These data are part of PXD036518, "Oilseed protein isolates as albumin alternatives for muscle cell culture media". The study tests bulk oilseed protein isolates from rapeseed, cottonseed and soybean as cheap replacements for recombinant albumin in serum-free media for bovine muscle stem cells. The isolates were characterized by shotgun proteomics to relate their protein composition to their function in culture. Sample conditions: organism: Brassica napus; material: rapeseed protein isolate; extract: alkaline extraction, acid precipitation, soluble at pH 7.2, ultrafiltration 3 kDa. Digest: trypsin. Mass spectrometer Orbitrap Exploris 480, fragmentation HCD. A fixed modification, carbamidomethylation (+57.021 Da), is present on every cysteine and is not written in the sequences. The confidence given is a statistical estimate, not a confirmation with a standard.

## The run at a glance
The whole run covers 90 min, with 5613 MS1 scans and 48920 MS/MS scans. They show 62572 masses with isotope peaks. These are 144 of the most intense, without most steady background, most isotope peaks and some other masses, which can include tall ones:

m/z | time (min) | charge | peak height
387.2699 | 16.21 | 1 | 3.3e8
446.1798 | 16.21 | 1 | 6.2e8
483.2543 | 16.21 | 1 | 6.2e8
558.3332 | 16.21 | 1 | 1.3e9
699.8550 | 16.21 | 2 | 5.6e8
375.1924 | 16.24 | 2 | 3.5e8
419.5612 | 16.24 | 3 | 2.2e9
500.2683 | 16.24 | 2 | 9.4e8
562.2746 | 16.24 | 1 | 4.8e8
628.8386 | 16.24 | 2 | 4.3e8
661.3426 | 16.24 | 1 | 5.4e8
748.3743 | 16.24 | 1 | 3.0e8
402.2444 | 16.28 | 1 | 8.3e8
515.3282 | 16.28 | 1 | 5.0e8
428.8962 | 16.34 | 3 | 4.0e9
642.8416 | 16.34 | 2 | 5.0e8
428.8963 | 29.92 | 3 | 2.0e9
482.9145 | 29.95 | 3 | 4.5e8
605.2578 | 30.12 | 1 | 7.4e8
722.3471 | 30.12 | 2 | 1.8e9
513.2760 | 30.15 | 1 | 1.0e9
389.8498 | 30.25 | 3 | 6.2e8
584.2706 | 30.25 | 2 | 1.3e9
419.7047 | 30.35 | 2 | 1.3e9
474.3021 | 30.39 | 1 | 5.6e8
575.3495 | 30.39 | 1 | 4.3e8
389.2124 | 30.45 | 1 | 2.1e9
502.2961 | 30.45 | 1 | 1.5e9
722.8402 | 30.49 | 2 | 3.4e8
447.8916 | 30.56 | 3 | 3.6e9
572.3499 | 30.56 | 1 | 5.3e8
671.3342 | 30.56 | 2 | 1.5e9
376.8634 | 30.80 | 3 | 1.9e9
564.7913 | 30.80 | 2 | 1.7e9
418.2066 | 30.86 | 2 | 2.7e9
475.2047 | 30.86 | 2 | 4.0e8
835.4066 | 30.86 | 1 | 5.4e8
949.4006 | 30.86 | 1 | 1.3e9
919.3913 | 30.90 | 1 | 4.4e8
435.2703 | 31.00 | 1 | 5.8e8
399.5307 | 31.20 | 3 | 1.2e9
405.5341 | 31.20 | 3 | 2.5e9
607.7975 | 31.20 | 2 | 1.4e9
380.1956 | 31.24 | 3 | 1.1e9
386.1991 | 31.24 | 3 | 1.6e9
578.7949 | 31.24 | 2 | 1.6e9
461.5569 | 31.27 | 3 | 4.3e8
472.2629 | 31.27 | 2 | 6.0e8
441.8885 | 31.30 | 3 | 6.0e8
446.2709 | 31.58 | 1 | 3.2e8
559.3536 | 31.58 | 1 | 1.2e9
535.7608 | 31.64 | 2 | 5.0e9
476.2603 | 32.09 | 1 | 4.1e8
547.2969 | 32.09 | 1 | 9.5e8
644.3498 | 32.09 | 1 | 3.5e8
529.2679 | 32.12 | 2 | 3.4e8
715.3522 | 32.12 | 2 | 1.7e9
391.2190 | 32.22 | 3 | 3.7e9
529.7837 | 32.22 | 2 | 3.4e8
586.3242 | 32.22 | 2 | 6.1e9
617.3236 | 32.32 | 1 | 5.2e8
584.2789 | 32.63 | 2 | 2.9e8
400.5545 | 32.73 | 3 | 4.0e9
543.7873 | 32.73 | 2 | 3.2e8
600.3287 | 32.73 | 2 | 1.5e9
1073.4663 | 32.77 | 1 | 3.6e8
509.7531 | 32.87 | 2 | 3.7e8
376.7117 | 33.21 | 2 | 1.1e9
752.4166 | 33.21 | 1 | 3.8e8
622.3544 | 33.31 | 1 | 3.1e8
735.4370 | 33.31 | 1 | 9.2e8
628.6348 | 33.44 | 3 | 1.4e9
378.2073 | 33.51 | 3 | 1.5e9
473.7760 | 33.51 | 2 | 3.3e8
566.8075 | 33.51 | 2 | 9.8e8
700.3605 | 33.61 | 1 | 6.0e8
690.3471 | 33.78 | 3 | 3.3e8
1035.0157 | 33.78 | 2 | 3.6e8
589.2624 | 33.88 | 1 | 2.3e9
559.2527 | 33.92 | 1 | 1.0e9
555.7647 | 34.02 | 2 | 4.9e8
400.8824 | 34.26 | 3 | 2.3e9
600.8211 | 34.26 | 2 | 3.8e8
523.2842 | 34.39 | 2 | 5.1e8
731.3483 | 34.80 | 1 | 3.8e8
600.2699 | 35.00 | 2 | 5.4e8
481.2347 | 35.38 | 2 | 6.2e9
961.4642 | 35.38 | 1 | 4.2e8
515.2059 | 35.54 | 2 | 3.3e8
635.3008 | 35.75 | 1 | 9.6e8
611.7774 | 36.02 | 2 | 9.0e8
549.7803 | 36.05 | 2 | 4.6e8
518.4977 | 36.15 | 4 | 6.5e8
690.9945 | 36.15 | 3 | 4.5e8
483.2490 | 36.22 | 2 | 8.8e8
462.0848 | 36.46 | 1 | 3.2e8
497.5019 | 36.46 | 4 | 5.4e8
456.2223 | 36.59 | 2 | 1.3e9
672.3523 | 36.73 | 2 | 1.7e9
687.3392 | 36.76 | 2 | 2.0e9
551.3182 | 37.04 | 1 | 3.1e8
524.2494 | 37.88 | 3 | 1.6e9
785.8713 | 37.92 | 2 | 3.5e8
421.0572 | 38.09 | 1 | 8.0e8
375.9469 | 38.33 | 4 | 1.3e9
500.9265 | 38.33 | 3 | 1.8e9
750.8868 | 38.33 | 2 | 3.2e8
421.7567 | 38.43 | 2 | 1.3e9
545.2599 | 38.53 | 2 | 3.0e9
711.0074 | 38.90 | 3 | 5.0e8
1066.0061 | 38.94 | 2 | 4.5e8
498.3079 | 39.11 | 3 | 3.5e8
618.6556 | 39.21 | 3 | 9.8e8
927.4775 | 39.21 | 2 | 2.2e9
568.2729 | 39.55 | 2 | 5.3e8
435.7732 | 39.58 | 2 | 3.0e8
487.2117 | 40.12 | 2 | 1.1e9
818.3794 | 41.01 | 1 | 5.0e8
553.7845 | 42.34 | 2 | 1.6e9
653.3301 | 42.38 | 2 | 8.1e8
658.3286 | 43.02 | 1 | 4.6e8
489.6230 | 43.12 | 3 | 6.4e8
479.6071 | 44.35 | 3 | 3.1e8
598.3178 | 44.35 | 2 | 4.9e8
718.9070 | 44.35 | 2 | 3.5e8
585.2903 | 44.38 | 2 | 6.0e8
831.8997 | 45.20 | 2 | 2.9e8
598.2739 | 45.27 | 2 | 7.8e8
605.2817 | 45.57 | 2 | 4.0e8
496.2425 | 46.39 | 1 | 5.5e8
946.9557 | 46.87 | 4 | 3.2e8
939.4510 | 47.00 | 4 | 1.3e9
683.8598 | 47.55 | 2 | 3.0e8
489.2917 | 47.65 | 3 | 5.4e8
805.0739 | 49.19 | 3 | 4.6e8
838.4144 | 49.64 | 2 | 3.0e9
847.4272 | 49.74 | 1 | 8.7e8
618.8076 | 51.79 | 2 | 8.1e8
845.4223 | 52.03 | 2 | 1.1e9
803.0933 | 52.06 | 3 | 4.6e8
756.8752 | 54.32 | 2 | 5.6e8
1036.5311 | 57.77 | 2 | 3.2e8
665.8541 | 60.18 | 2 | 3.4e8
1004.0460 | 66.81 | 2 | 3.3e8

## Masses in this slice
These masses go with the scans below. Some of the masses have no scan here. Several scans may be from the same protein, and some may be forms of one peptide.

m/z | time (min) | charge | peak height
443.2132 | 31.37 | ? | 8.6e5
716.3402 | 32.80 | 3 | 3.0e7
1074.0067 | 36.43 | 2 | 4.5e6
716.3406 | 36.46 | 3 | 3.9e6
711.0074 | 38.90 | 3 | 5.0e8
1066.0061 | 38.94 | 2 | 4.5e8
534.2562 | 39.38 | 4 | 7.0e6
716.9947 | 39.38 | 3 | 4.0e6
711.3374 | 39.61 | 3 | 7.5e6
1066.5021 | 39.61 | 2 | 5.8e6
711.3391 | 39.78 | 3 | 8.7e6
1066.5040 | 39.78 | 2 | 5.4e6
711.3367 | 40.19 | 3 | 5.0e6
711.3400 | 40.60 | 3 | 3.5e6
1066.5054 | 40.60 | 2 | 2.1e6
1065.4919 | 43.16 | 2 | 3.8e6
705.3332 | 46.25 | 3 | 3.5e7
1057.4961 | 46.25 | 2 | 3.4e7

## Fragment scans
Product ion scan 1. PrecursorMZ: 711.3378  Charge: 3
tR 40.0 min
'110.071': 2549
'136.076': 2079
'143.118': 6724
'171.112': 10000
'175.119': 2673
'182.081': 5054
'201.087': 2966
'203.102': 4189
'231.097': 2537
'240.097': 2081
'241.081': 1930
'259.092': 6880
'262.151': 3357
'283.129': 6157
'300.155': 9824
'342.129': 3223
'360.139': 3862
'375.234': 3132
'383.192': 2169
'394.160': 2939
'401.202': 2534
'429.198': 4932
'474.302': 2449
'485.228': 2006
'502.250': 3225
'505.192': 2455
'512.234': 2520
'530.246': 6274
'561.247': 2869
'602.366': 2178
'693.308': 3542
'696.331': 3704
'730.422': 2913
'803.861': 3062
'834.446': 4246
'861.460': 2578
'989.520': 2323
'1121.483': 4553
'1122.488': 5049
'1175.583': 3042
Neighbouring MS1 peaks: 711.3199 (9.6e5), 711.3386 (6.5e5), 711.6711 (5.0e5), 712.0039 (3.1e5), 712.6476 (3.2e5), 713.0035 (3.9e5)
Annotated peaks: 175.119 y1, 262.151 y2, 375.234 y3, 474.302 y4, 602.366 y5, 730.422 y6, 861.460 y7, 989.520 y8, 1175.583 y10, 240.097 b2-NH3
Call: QQQGQQMQGQ(deam)QMQQVISR
Match probability: 0.55
Other possibilities: QQ(deam)QGQQMQGQQMQQVISR (0.15); Q(deam)QQGQQMQGQQMQQVISR (0.10); anything else (0.20)
The site of the modification is ambiguous.

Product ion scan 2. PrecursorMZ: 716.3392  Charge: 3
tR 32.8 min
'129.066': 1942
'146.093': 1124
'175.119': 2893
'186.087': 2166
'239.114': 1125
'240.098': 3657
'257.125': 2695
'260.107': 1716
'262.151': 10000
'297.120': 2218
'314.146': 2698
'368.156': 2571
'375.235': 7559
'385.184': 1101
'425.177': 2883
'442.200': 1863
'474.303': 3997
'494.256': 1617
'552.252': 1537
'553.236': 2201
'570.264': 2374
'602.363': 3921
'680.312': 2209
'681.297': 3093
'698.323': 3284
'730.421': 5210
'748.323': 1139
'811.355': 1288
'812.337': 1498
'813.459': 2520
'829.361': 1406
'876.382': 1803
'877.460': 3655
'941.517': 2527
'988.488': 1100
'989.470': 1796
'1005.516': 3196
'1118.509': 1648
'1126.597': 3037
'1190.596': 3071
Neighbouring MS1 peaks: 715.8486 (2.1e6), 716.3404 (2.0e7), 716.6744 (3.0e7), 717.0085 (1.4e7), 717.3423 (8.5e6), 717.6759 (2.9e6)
Annotated peaks: 175.119 y1, 262.151 y2, 375.235 y3, 474.303 y4, 602.363 y5, 730.421 y6, 877.460 y7, 1005.516 y8, 1190.596 y10, 257.125 b2, 385.184 b3, 442.200 b4, 570.264 b5, 698.323 b6, 829.361 b7, 813.459 y7-CH4SO, 941.517 y8-CH4SO, 988.488 y8-NH3, 494.256 y8-H2O²⁺, 1126.597 y10-CH4SO, 239.114 b2-H2O, 240.098 b2-NH3, 368.156 b3-NH3, 425.177 b4-NH3, 552.252 b5-H2O, 553.236 b5-NH3, 680.312 b6-H2O, 681.297 b6-NH3, 811.355 b7-H2O, 812.337 b7-NH3, 186.087 internal QG, 260.107 internal QM, 314.146 internal QQG
Call: QQQGQQMQGQQM(ox)QQVISR
Match probability: 0.99
Other possibilities: none in contention

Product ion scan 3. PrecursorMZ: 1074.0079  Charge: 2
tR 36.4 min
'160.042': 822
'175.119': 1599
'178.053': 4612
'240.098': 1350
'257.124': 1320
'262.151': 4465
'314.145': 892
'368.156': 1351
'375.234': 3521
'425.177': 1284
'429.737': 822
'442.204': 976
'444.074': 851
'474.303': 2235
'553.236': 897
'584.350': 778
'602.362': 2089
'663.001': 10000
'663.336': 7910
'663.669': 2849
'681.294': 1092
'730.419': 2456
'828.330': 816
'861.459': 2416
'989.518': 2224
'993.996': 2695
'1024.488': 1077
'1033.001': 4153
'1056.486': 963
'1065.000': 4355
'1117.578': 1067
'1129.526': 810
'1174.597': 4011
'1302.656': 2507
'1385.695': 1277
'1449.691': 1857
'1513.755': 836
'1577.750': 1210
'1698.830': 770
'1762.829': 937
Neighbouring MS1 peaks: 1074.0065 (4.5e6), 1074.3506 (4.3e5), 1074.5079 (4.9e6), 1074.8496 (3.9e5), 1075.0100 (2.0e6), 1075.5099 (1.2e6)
The same neutral mass as scan 2, at another charge, but 4 min later. A modification may sit on another residue here, which would move the fragments between the two sites. Recurring here: scan 2's b2, b4, y1, y2, y3, y4, y5 and y6.
Annotated peaks: 175.119 y1, 262.151 y2, 375.234 y3, 474.303 y4, 602.362 y5, 730.419 y6, 861.459 y7, 989.518 y8, 1117.578 y9, 1174.597 y10, 1302.656 y11, 1449.691 y12, 1577.750 y13, 1762.829 y15, 257.124 b2, 442.204 b4, 584.350 y5-H2O, 1385.695 y12-CH4SO, 1513.755 y13-CH4SO, 1698.830 y15-CH4SO, 240.098 b2-NH3, 368.156 b3-NH3, 425.177 b4-NH3, 553.236 b5-NH3, 681.294 b6-NH3, 828.330 b7-NH3, 1065.000 parent-H2O²⁺, 314.145 internal QQG
Call: QQQGQQM(ox)QGQQMQQVISR
Match probability: 0.99
Other possibilities: none in contention

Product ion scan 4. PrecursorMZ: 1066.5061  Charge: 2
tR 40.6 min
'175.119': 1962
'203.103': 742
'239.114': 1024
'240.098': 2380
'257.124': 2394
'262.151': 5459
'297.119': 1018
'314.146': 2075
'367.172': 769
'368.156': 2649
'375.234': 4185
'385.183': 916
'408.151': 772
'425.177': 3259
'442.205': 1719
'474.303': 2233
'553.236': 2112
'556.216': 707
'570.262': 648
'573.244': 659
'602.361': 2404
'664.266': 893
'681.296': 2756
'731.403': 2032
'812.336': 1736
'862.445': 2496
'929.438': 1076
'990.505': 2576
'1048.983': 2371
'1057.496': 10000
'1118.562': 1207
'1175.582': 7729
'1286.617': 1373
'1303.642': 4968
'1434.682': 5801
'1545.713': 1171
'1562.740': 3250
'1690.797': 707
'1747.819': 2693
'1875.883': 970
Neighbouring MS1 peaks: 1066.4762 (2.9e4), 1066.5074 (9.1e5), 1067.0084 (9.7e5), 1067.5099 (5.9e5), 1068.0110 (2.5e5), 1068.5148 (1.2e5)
Compared with scan 2, this peptide measures about 15.00 Da lighter. Shared peaks include scan 2's b3, b4, b5, y1, y2, y3, y4 and y5. Moved by the same mass: that scan's y7 to 862.445, y8 to 990.505, y10 to 1175.582.
Annotated peaks: 175.119 y1, 262.151 y2, 375.234 y3, 474.303 y4, 602.361 y5, 731.403 y6, 862.445 y7, 990.505 y8, 1118.562 y9, 1175.582 y10, 1303.642 y11, 1434.682 y12, 1562.740 y13, 1690.797 y14, 1747.819 y15, 1875.883 y16, 257.124 b2, 385.183 b3, 442.205 b4, 570.262 b5, 1286.617 y11-NH3, 1545.713 y13-NH3, 929.438 y16-H2O²⁺, 239.114 b2-H2O, 240.098 b2-NH3, 367.172 b3-H2O, 368.156 b3-NH3, 425.177 b4-NH3, 553.236 b5-NH3, 681.296 b6-NH3, 812.336 b7-NH3, 1057.496 parent-H2O²⁺, 314.146 internal QQG
Call: QQQGQQMQGQQMQ(deam)QVISR
Match probability: 0.95
Other possibilities: none in contention

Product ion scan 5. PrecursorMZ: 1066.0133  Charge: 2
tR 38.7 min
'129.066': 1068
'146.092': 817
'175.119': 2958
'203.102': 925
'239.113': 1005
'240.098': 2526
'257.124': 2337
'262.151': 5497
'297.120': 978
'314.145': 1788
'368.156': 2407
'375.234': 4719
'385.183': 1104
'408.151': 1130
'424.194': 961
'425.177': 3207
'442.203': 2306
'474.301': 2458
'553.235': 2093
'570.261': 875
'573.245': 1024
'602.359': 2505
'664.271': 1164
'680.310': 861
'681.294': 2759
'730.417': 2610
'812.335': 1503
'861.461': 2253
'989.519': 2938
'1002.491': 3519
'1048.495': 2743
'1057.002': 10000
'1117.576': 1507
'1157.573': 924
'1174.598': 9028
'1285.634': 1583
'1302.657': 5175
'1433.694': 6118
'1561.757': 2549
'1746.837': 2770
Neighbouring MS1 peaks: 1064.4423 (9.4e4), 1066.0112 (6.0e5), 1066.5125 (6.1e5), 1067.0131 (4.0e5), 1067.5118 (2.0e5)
Relative to scan 4, the neutral mass is about 0.99 Da lighter. The peaks in common include scan 4's b3, b4, b5, y1, y2, y3, y4 and y5. Shifted by that mass: scan 4's y6 to 730.417, y7 to 861.461, y8 to 989.519, y9 to 1117.576, y10 to 1174.598.
Annotated peaks: 175.119 y1, 262.151 y2, 375.234 y3, 474.301 y4, 602.359 y5, 730.417 y6, 861.461 y7, 989.519 y8, 1117.576 y9, 1174.598 y10, 1302.657 y11, 1433.694 y12, 1561.757 y13, 1746.837 y15, 257.124 b2, 385.183 b3, 442.203 b4, 570.261 b5, 1157.573 y10-NH3, 1285.634 y11-NH3, 239.113 b2-H2O, 240.098 b2-NH3, 368.156 b3-NH3, 424.194 b4-H2O, 425.177 b4-NH3, 553.235 b5-NH3, 680.310 b6-H2O, 681.294 b6-NH3, 812.335 b7-NH3, 1057.002 parent-H2O²⁺, 314.145 internal QQG
Call: QQQGQQMQGQQMQQVISR
Match probability: 0.99
Other possibilities: none in contention

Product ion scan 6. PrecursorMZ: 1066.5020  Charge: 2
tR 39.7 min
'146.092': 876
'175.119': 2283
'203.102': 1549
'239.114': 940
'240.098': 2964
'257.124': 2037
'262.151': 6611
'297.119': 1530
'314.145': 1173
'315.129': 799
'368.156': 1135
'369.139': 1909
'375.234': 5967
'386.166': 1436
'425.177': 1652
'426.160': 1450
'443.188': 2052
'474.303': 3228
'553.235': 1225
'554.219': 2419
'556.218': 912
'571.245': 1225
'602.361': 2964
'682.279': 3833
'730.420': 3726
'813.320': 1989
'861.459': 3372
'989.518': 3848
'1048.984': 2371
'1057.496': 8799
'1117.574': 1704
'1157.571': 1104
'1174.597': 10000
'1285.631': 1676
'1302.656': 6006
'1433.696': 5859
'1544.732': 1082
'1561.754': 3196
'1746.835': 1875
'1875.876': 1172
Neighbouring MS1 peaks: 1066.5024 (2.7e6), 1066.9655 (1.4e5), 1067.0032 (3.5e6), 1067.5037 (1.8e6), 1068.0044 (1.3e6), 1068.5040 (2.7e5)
Same precursor as scan 4. A modification may sit on another residue here, which would move the fragments between the two sites. Recurring here: scan 4's b2, y1, y2, y3, y4, y5 and y16.
Annotated peaks: 175.119 y1, 262.151 y2, 375.234 y3, 474.303 y4, 602.361 y5, 730.420 y6, 861.459 y7, 989.518 y8, 1117.574 y9, 1174.597 y10, 1302.656 y11, 1433.696 y12, 1561.754 y13, 1746.835 y15, 1875.876 y16, 257.124 b2, 386.166 b3, 443.188 b4, 571.245 b5, 1157.571 y10-NH3, 1285.631 y11-NH3, 1544.732 y13-NH3, 239.114 b2-H2O, 240.098 b2-NH3, 368.156 b3-H2O, 369.139 b3-NH3, 425.177 b4-H2O, 426.160 b4-NH3, 553.235 b5-H2O, 554.219 b5-NH3, 682.279 b6-NH3, 813.320 b7-NH3, 1057.496 parent-H2O²⁺, 314.145 internal GQQ, 315.129 internal QQ(deam)G
Call: QQQ(deam)GQQMQGQQMQQVISR
Match probability: 0.99
Other possibilities: none in contention

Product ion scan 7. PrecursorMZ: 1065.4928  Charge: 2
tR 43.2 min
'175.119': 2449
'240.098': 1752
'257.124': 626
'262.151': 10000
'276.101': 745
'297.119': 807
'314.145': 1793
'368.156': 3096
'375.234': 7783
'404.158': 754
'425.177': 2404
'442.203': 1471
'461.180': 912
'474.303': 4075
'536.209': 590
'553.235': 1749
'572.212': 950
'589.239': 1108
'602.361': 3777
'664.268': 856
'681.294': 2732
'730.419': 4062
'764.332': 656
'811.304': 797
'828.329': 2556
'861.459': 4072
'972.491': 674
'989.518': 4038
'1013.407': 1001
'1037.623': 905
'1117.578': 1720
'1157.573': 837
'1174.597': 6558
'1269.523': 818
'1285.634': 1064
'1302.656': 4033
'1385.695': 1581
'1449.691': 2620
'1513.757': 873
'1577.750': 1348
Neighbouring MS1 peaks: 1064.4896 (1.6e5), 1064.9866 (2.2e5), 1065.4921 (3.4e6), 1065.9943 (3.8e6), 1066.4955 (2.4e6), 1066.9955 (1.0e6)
Against scan 2, the neutral mass is about 17.02 Da lighter. Recurring here: that scan's y1, y2, y3, y4, y5 and y6. Moved by the same mass: scan 2's b2 to 240.098, b3 to 368.156, b4 to 425.177, b5 to 553.235, b6 to 681.294.
Annotated peaks: 175.119 y1, 262.151 y2, 375.234 y3, 474.303 y4, 602.361 y5, 730.419 y6, 861.459 y7, 989.518 y8, 1117.578 y9, 1174.597 y10, 1302.656 y11, 1449.691 y12, 1577.750 y13, 240.098 b2, 368.156 b3, 425.177 b4, 553.235 b5, 681.294 b6, 828.329 b7, 1013.407 b9, 1269.523 b11, 972.491 y8-NH3, 1157.573 y10-NH3, 1285.634 y11-NH3, 1385.695 y12-CH4SO, 1513.757 y13-CH4SO, 536.209 b5-NH3, 664.268 b6-NH3, 764.332 b7-CH4SO, 811.304 b7-NH3, 257.124 internal QQ, 276.101 internal QM(ox), 314.145 internal QQG, 404.158 internal QQM(ox), 442.203 internal QQGQ, 461.180 internal GQQM(ox)
Call: (pyro)-QQQGQQM(ox)QGQQMQQVISR
Match probability: 0.99
Other possibilities: none in contention

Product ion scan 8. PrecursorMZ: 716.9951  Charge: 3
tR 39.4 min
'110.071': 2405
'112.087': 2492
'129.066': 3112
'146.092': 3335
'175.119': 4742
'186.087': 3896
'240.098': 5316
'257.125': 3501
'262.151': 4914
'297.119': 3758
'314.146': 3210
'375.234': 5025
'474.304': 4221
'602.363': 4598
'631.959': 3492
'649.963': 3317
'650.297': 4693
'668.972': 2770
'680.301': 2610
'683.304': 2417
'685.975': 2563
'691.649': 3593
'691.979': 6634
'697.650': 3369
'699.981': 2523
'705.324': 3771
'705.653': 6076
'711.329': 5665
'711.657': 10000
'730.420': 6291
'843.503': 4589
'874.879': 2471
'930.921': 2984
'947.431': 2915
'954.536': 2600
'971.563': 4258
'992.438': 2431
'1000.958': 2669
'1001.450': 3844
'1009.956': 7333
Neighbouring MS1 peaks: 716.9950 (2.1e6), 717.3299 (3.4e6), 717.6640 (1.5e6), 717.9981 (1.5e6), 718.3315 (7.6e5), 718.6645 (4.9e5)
Annotated peaks: 175.119 y1, 262.151 y2, 375.234 y3, 474.304 y4, 602.363 y5, 730.420 y6, 257.125 b2, 240.098 b2-NH3, 711.329 parent-NH3³⁺, 314.146 internal QQG, 112.087 Imm-R-NH3, 711.657 parent-NH3³⁺ isotope
Call: QQQGQQM(ox)Q(deam)GQ(deam)QMQQVISR
Match probability: 0.15
Other possibilities: QQQGQQM(ox)QGQ(deam)Q(deam)MQQVISR (0.10); QQQGQQM(ox)Q(deam)GQQ(deam)MQQVISR (0.10); QQQGQQ(deam)M(ox)QGQ(deam)QMQQVISR (0.05); anything else (0.60)
The site of the modification is ambiguous.

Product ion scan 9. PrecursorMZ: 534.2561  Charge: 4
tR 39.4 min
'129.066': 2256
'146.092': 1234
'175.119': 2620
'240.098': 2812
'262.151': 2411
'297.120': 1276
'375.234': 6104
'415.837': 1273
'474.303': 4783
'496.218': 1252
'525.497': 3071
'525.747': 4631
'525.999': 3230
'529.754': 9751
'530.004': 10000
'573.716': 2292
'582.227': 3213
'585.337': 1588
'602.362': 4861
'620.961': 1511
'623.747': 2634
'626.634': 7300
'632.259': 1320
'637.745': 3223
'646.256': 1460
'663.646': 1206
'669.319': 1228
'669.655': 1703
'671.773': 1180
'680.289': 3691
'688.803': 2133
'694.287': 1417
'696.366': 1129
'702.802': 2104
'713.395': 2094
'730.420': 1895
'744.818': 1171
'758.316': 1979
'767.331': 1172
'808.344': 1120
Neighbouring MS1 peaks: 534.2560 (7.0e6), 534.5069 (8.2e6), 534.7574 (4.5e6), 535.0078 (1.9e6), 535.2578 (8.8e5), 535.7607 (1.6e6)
Annotated peaks: 175.119 y1, 262.151 y2, 375.234 y3, 474.303 y4, 602.362 y5, 730.420 y6, 585.337 y5-NH3, 713.395 y6-NH3, 240.098 b2-NH3
Call: QQQGQQMQ(deam)GQQMQQVISR selected as M+2
Match probability: 0.10
Other possibilities: QQQGQQMQGQ(deam)QMQQVISR selected as M+2 (0.10); Q(deam)QQGQQMQGQQMQQVISR selected as M+2 (0.10); QQQGQQ(deam)MQGQQMQQVISR selected as M+2 (0.10); anything else (0.60)

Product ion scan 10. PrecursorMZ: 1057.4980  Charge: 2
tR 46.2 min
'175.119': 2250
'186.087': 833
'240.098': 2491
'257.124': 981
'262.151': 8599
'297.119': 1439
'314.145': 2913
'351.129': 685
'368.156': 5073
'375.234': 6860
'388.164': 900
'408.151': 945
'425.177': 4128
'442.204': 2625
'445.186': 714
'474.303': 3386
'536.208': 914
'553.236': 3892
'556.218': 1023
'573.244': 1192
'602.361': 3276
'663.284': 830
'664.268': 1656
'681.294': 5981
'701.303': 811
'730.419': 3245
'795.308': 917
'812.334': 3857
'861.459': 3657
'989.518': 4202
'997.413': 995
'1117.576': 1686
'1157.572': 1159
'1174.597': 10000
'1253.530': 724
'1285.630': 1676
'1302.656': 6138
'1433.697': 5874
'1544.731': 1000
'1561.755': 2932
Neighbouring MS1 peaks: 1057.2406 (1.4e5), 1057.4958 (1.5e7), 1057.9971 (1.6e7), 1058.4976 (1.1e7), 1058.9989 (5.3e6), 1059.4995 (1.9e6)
Relative to scan 7, the neutral mass is about 15.99 Da lighter. Recurring here: that scan's y4, y5, y6, y7, y8, y9, y10 and y11. Moved by the same mass: scan 7's b7 to 812.334, b9 to 997.413, b11 to 1253.530, y12 to 1433.697, y13 to 1561.755.
Annotated peaks: 175.119 y1, 262.151 y2, 375.234 y3, 474.303 y4, 602.361 y5, 730.419 y6, 861.459 y7, 989.518 y8, 1117.576 y9, 1174.597 y10, 1302.656 y11, 1433.697 y12, 1561.755 y13, 240.098 b2, 368.156 b3, 425.177 b4, 553.236 b5, 681.294 b6, 812.334 b7, 997.413 b9, 1253.530 b11, 1157.572 y10-NH3, 1285.630 y11-NH3, 1544.731 y13-NH3, 351.129 b3-NH3, 408.151 b4-NH3, 536.208 b5-NH3, 663.284 b6-H2O, 664.268 b6-NH3, 795.308 b7-NH3, 186.087 internal QG, 257.124 internal QQ, 314.145 internal QQG, 388.164 internal QQM, 442.204 internal QQGQ, 445.186 internal GQQM
Call: (pyro)-QQQGQQMQGQQMQQVISR
Match probability: 0.99
Other possibilities: none in contention

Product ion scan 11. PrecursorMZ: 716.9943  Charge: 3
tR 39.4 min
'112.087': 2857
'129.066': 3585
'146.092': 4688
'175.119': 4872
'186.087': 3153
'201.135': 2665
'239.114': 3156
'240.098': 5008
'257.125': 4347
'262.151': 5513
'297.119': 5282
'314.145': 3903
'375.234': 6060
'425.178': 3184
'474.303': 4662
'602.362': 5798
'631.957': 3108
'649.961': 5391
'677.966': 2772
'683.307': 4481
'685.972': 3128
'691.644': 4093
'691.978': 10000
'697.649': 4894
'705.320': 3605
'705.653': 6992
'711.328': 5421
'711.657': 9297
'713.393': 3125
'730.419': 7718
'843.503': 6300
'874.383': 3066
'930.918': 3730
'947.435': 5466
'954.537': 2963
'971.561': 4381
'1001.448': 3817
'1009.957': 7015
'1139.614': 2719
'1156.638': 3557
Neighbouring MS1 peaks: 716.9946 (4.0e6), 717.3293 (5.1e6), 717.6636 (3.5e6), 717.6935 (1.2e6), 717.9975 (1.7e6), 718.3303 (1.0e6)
Annotated peaks: 175.119 y1, 262.151 y2, 375.234 y3, 474.303 y4, 602.362 y5, 730.419 y6, 257.125 b2, 713.393 y6-NH3, 874.383 y15-NH3²⁺, 239.114 b2-H2O, 240.098 b2-NH3, 425.178 b4-NH3, 314.145 internal QQG, 112.087 Imm-R-NH3
Call: QQQGQQ(deam)M(ox)Q(deam)GQQMQQVISR
Match probability: 0.10
Other possibilities: QQQGQQMQ(deam)GQ(deam)QM(ox)QQVISR (0.05); QQQGQQ(deam)MQ(deam)GQQM(ox)QQVISR (0.05); QQQGQ(deam)QMQ(deam)GQQM(ox)QQVISR (0.05); anything else (0.75)
The site of the modification is ambiguous.

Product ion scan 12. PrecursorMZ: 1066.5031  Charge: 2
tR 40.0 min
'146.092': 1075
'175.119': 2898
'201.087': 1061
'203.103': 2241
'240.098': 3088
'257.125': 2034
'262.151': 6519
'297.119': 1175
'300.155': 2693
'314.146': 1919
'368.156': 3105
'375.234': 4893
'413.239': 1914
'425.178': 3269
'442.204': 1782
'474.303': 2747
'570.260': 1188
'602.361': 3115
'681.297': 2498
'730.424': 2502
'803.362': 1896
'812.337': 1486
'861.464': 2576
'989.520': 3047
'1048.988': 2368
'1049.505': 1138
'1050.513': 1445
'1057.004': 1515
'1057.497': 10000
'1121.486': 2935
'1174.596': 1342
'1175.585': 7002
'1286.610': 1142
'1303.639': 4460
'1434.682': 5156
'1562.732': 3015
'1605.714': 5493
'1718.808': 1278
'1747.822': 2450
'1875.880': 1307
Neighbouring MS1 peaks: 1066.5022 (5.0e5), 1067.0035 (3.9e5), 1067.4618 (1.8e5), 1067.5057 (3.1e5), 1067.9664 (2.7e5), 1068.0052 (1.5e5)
Same precursor as scan 6 and at about the same time. A modification may sit on another residue here, which would move the fragments between the two sites. The peaks in common include that scan's y2, y3, y4, y5, y6, y7, y8 and y16.
Annotated peaks: 175.119 y1, 262.151 y2, 375.234 y3, 474.303 y4, 602.361 y5, 730.424 y6, 861.464 y7, 989.520 y8, 1175.585 y10, 1303.639 y11, 1434.682 y12, 1562.732 y13, 1747.822 y15, 1875.880 y16, 257.125 b2, 442.204 b4, 570.260 b5, 1286.610 y11-NH3, 240.098 b2-NH3, 368.156 b3-NH3, 425.178 b4-NH3, 681.297 b6-NH3, 812.337 b7-NH3, 1057.497 parent-H2O²⁺, 314.146 internal QQG
Call: QQQGQQMQGQ(deam)QMQQVISR
Match probability: 0.90
Other possibilities: QQQGQQMQ(deam)GQQMQQVISR (0.05)
The site of the modification is ambiguous.

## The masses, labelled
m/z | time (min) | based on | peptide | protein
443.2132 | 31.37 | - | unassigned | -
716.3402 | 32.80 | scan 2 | QQQGQQMQGQQM(ox)QQVISR | Napin embryo-specific (P09893)
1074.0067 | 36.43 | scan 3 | QQQGQQM(ox)QGQQMQQVISR | Napin embryo-specific (P09893)
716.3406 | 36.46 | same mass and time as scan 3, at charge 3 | QQQGQQM(ox)QGQQMQQVISR | Napin embryo-specific (P09893)
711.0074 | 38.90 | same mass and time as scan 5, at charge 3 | QQQGQQMQGQQMQQVISR | Napin embryo-specific (P09893)
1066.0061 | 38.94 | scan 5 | QQQGQQMQGQQMQQVISR | Napin embryo-specific (P09893)
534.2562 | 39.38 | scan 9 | QQQGQQMQ(deam)GQQMQQVISR selected as M+2 (only a guess) | Napin embryo-specific (P09893), if the peptide is right
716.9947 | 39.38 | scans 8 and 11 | QQQGQQM(ox)Q(deam)GQ(deam)QMQQVISR (only a guess) | Napin embryo-specific (P09893), if the peptide is right
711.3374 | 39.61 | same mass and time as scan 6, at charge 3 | QQQ(deam)GQQMQGQQMQQVISR | Napin embryo-specific (P09893)
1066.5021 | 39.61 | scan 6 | QQQ(deam)GQQMQGQQMQQVISR | Napin embryo-specific (P09893)
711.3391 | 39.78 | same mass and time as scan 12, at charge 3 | QQQGQQMQGQ(deam)QMQQVISR (site uncertain) | Napin embryo-specific (P09893)
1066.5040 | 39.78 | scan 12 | QQQGQQMQGQ(deam)QMQQVISR (site uncertain) | Napin embryo-specific (P09893)
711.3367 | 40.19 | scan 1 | QQQGQQMQGQ(deam)QMQQVISR (uncertain) | Napin embryo-specific (P09893), if the peptide is right
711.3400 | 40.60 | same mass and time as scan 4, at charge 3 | QQQGQQMQGQQMQ(deam)QVISR | Napin embryo-specific (P09893)
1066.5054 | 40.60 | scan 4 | QQQGQQMQGQQMQ(deam)QVISR | Napin embryo-specific (P09893)
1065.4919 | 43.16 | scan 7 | (pyro)-QQQGQQM(ox)QGQQMQQVISR | Napin embryo-specific (P09893)
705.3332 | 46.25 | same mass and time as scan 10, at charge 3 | (pyro)-QQQGQQMQGQQMQQVISR | Napin embryo-specific (P09893)
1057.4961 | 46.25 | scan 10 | (pyro)-QQQGQQMQGQQMQQVISR | Napin embryo-specific (P09893)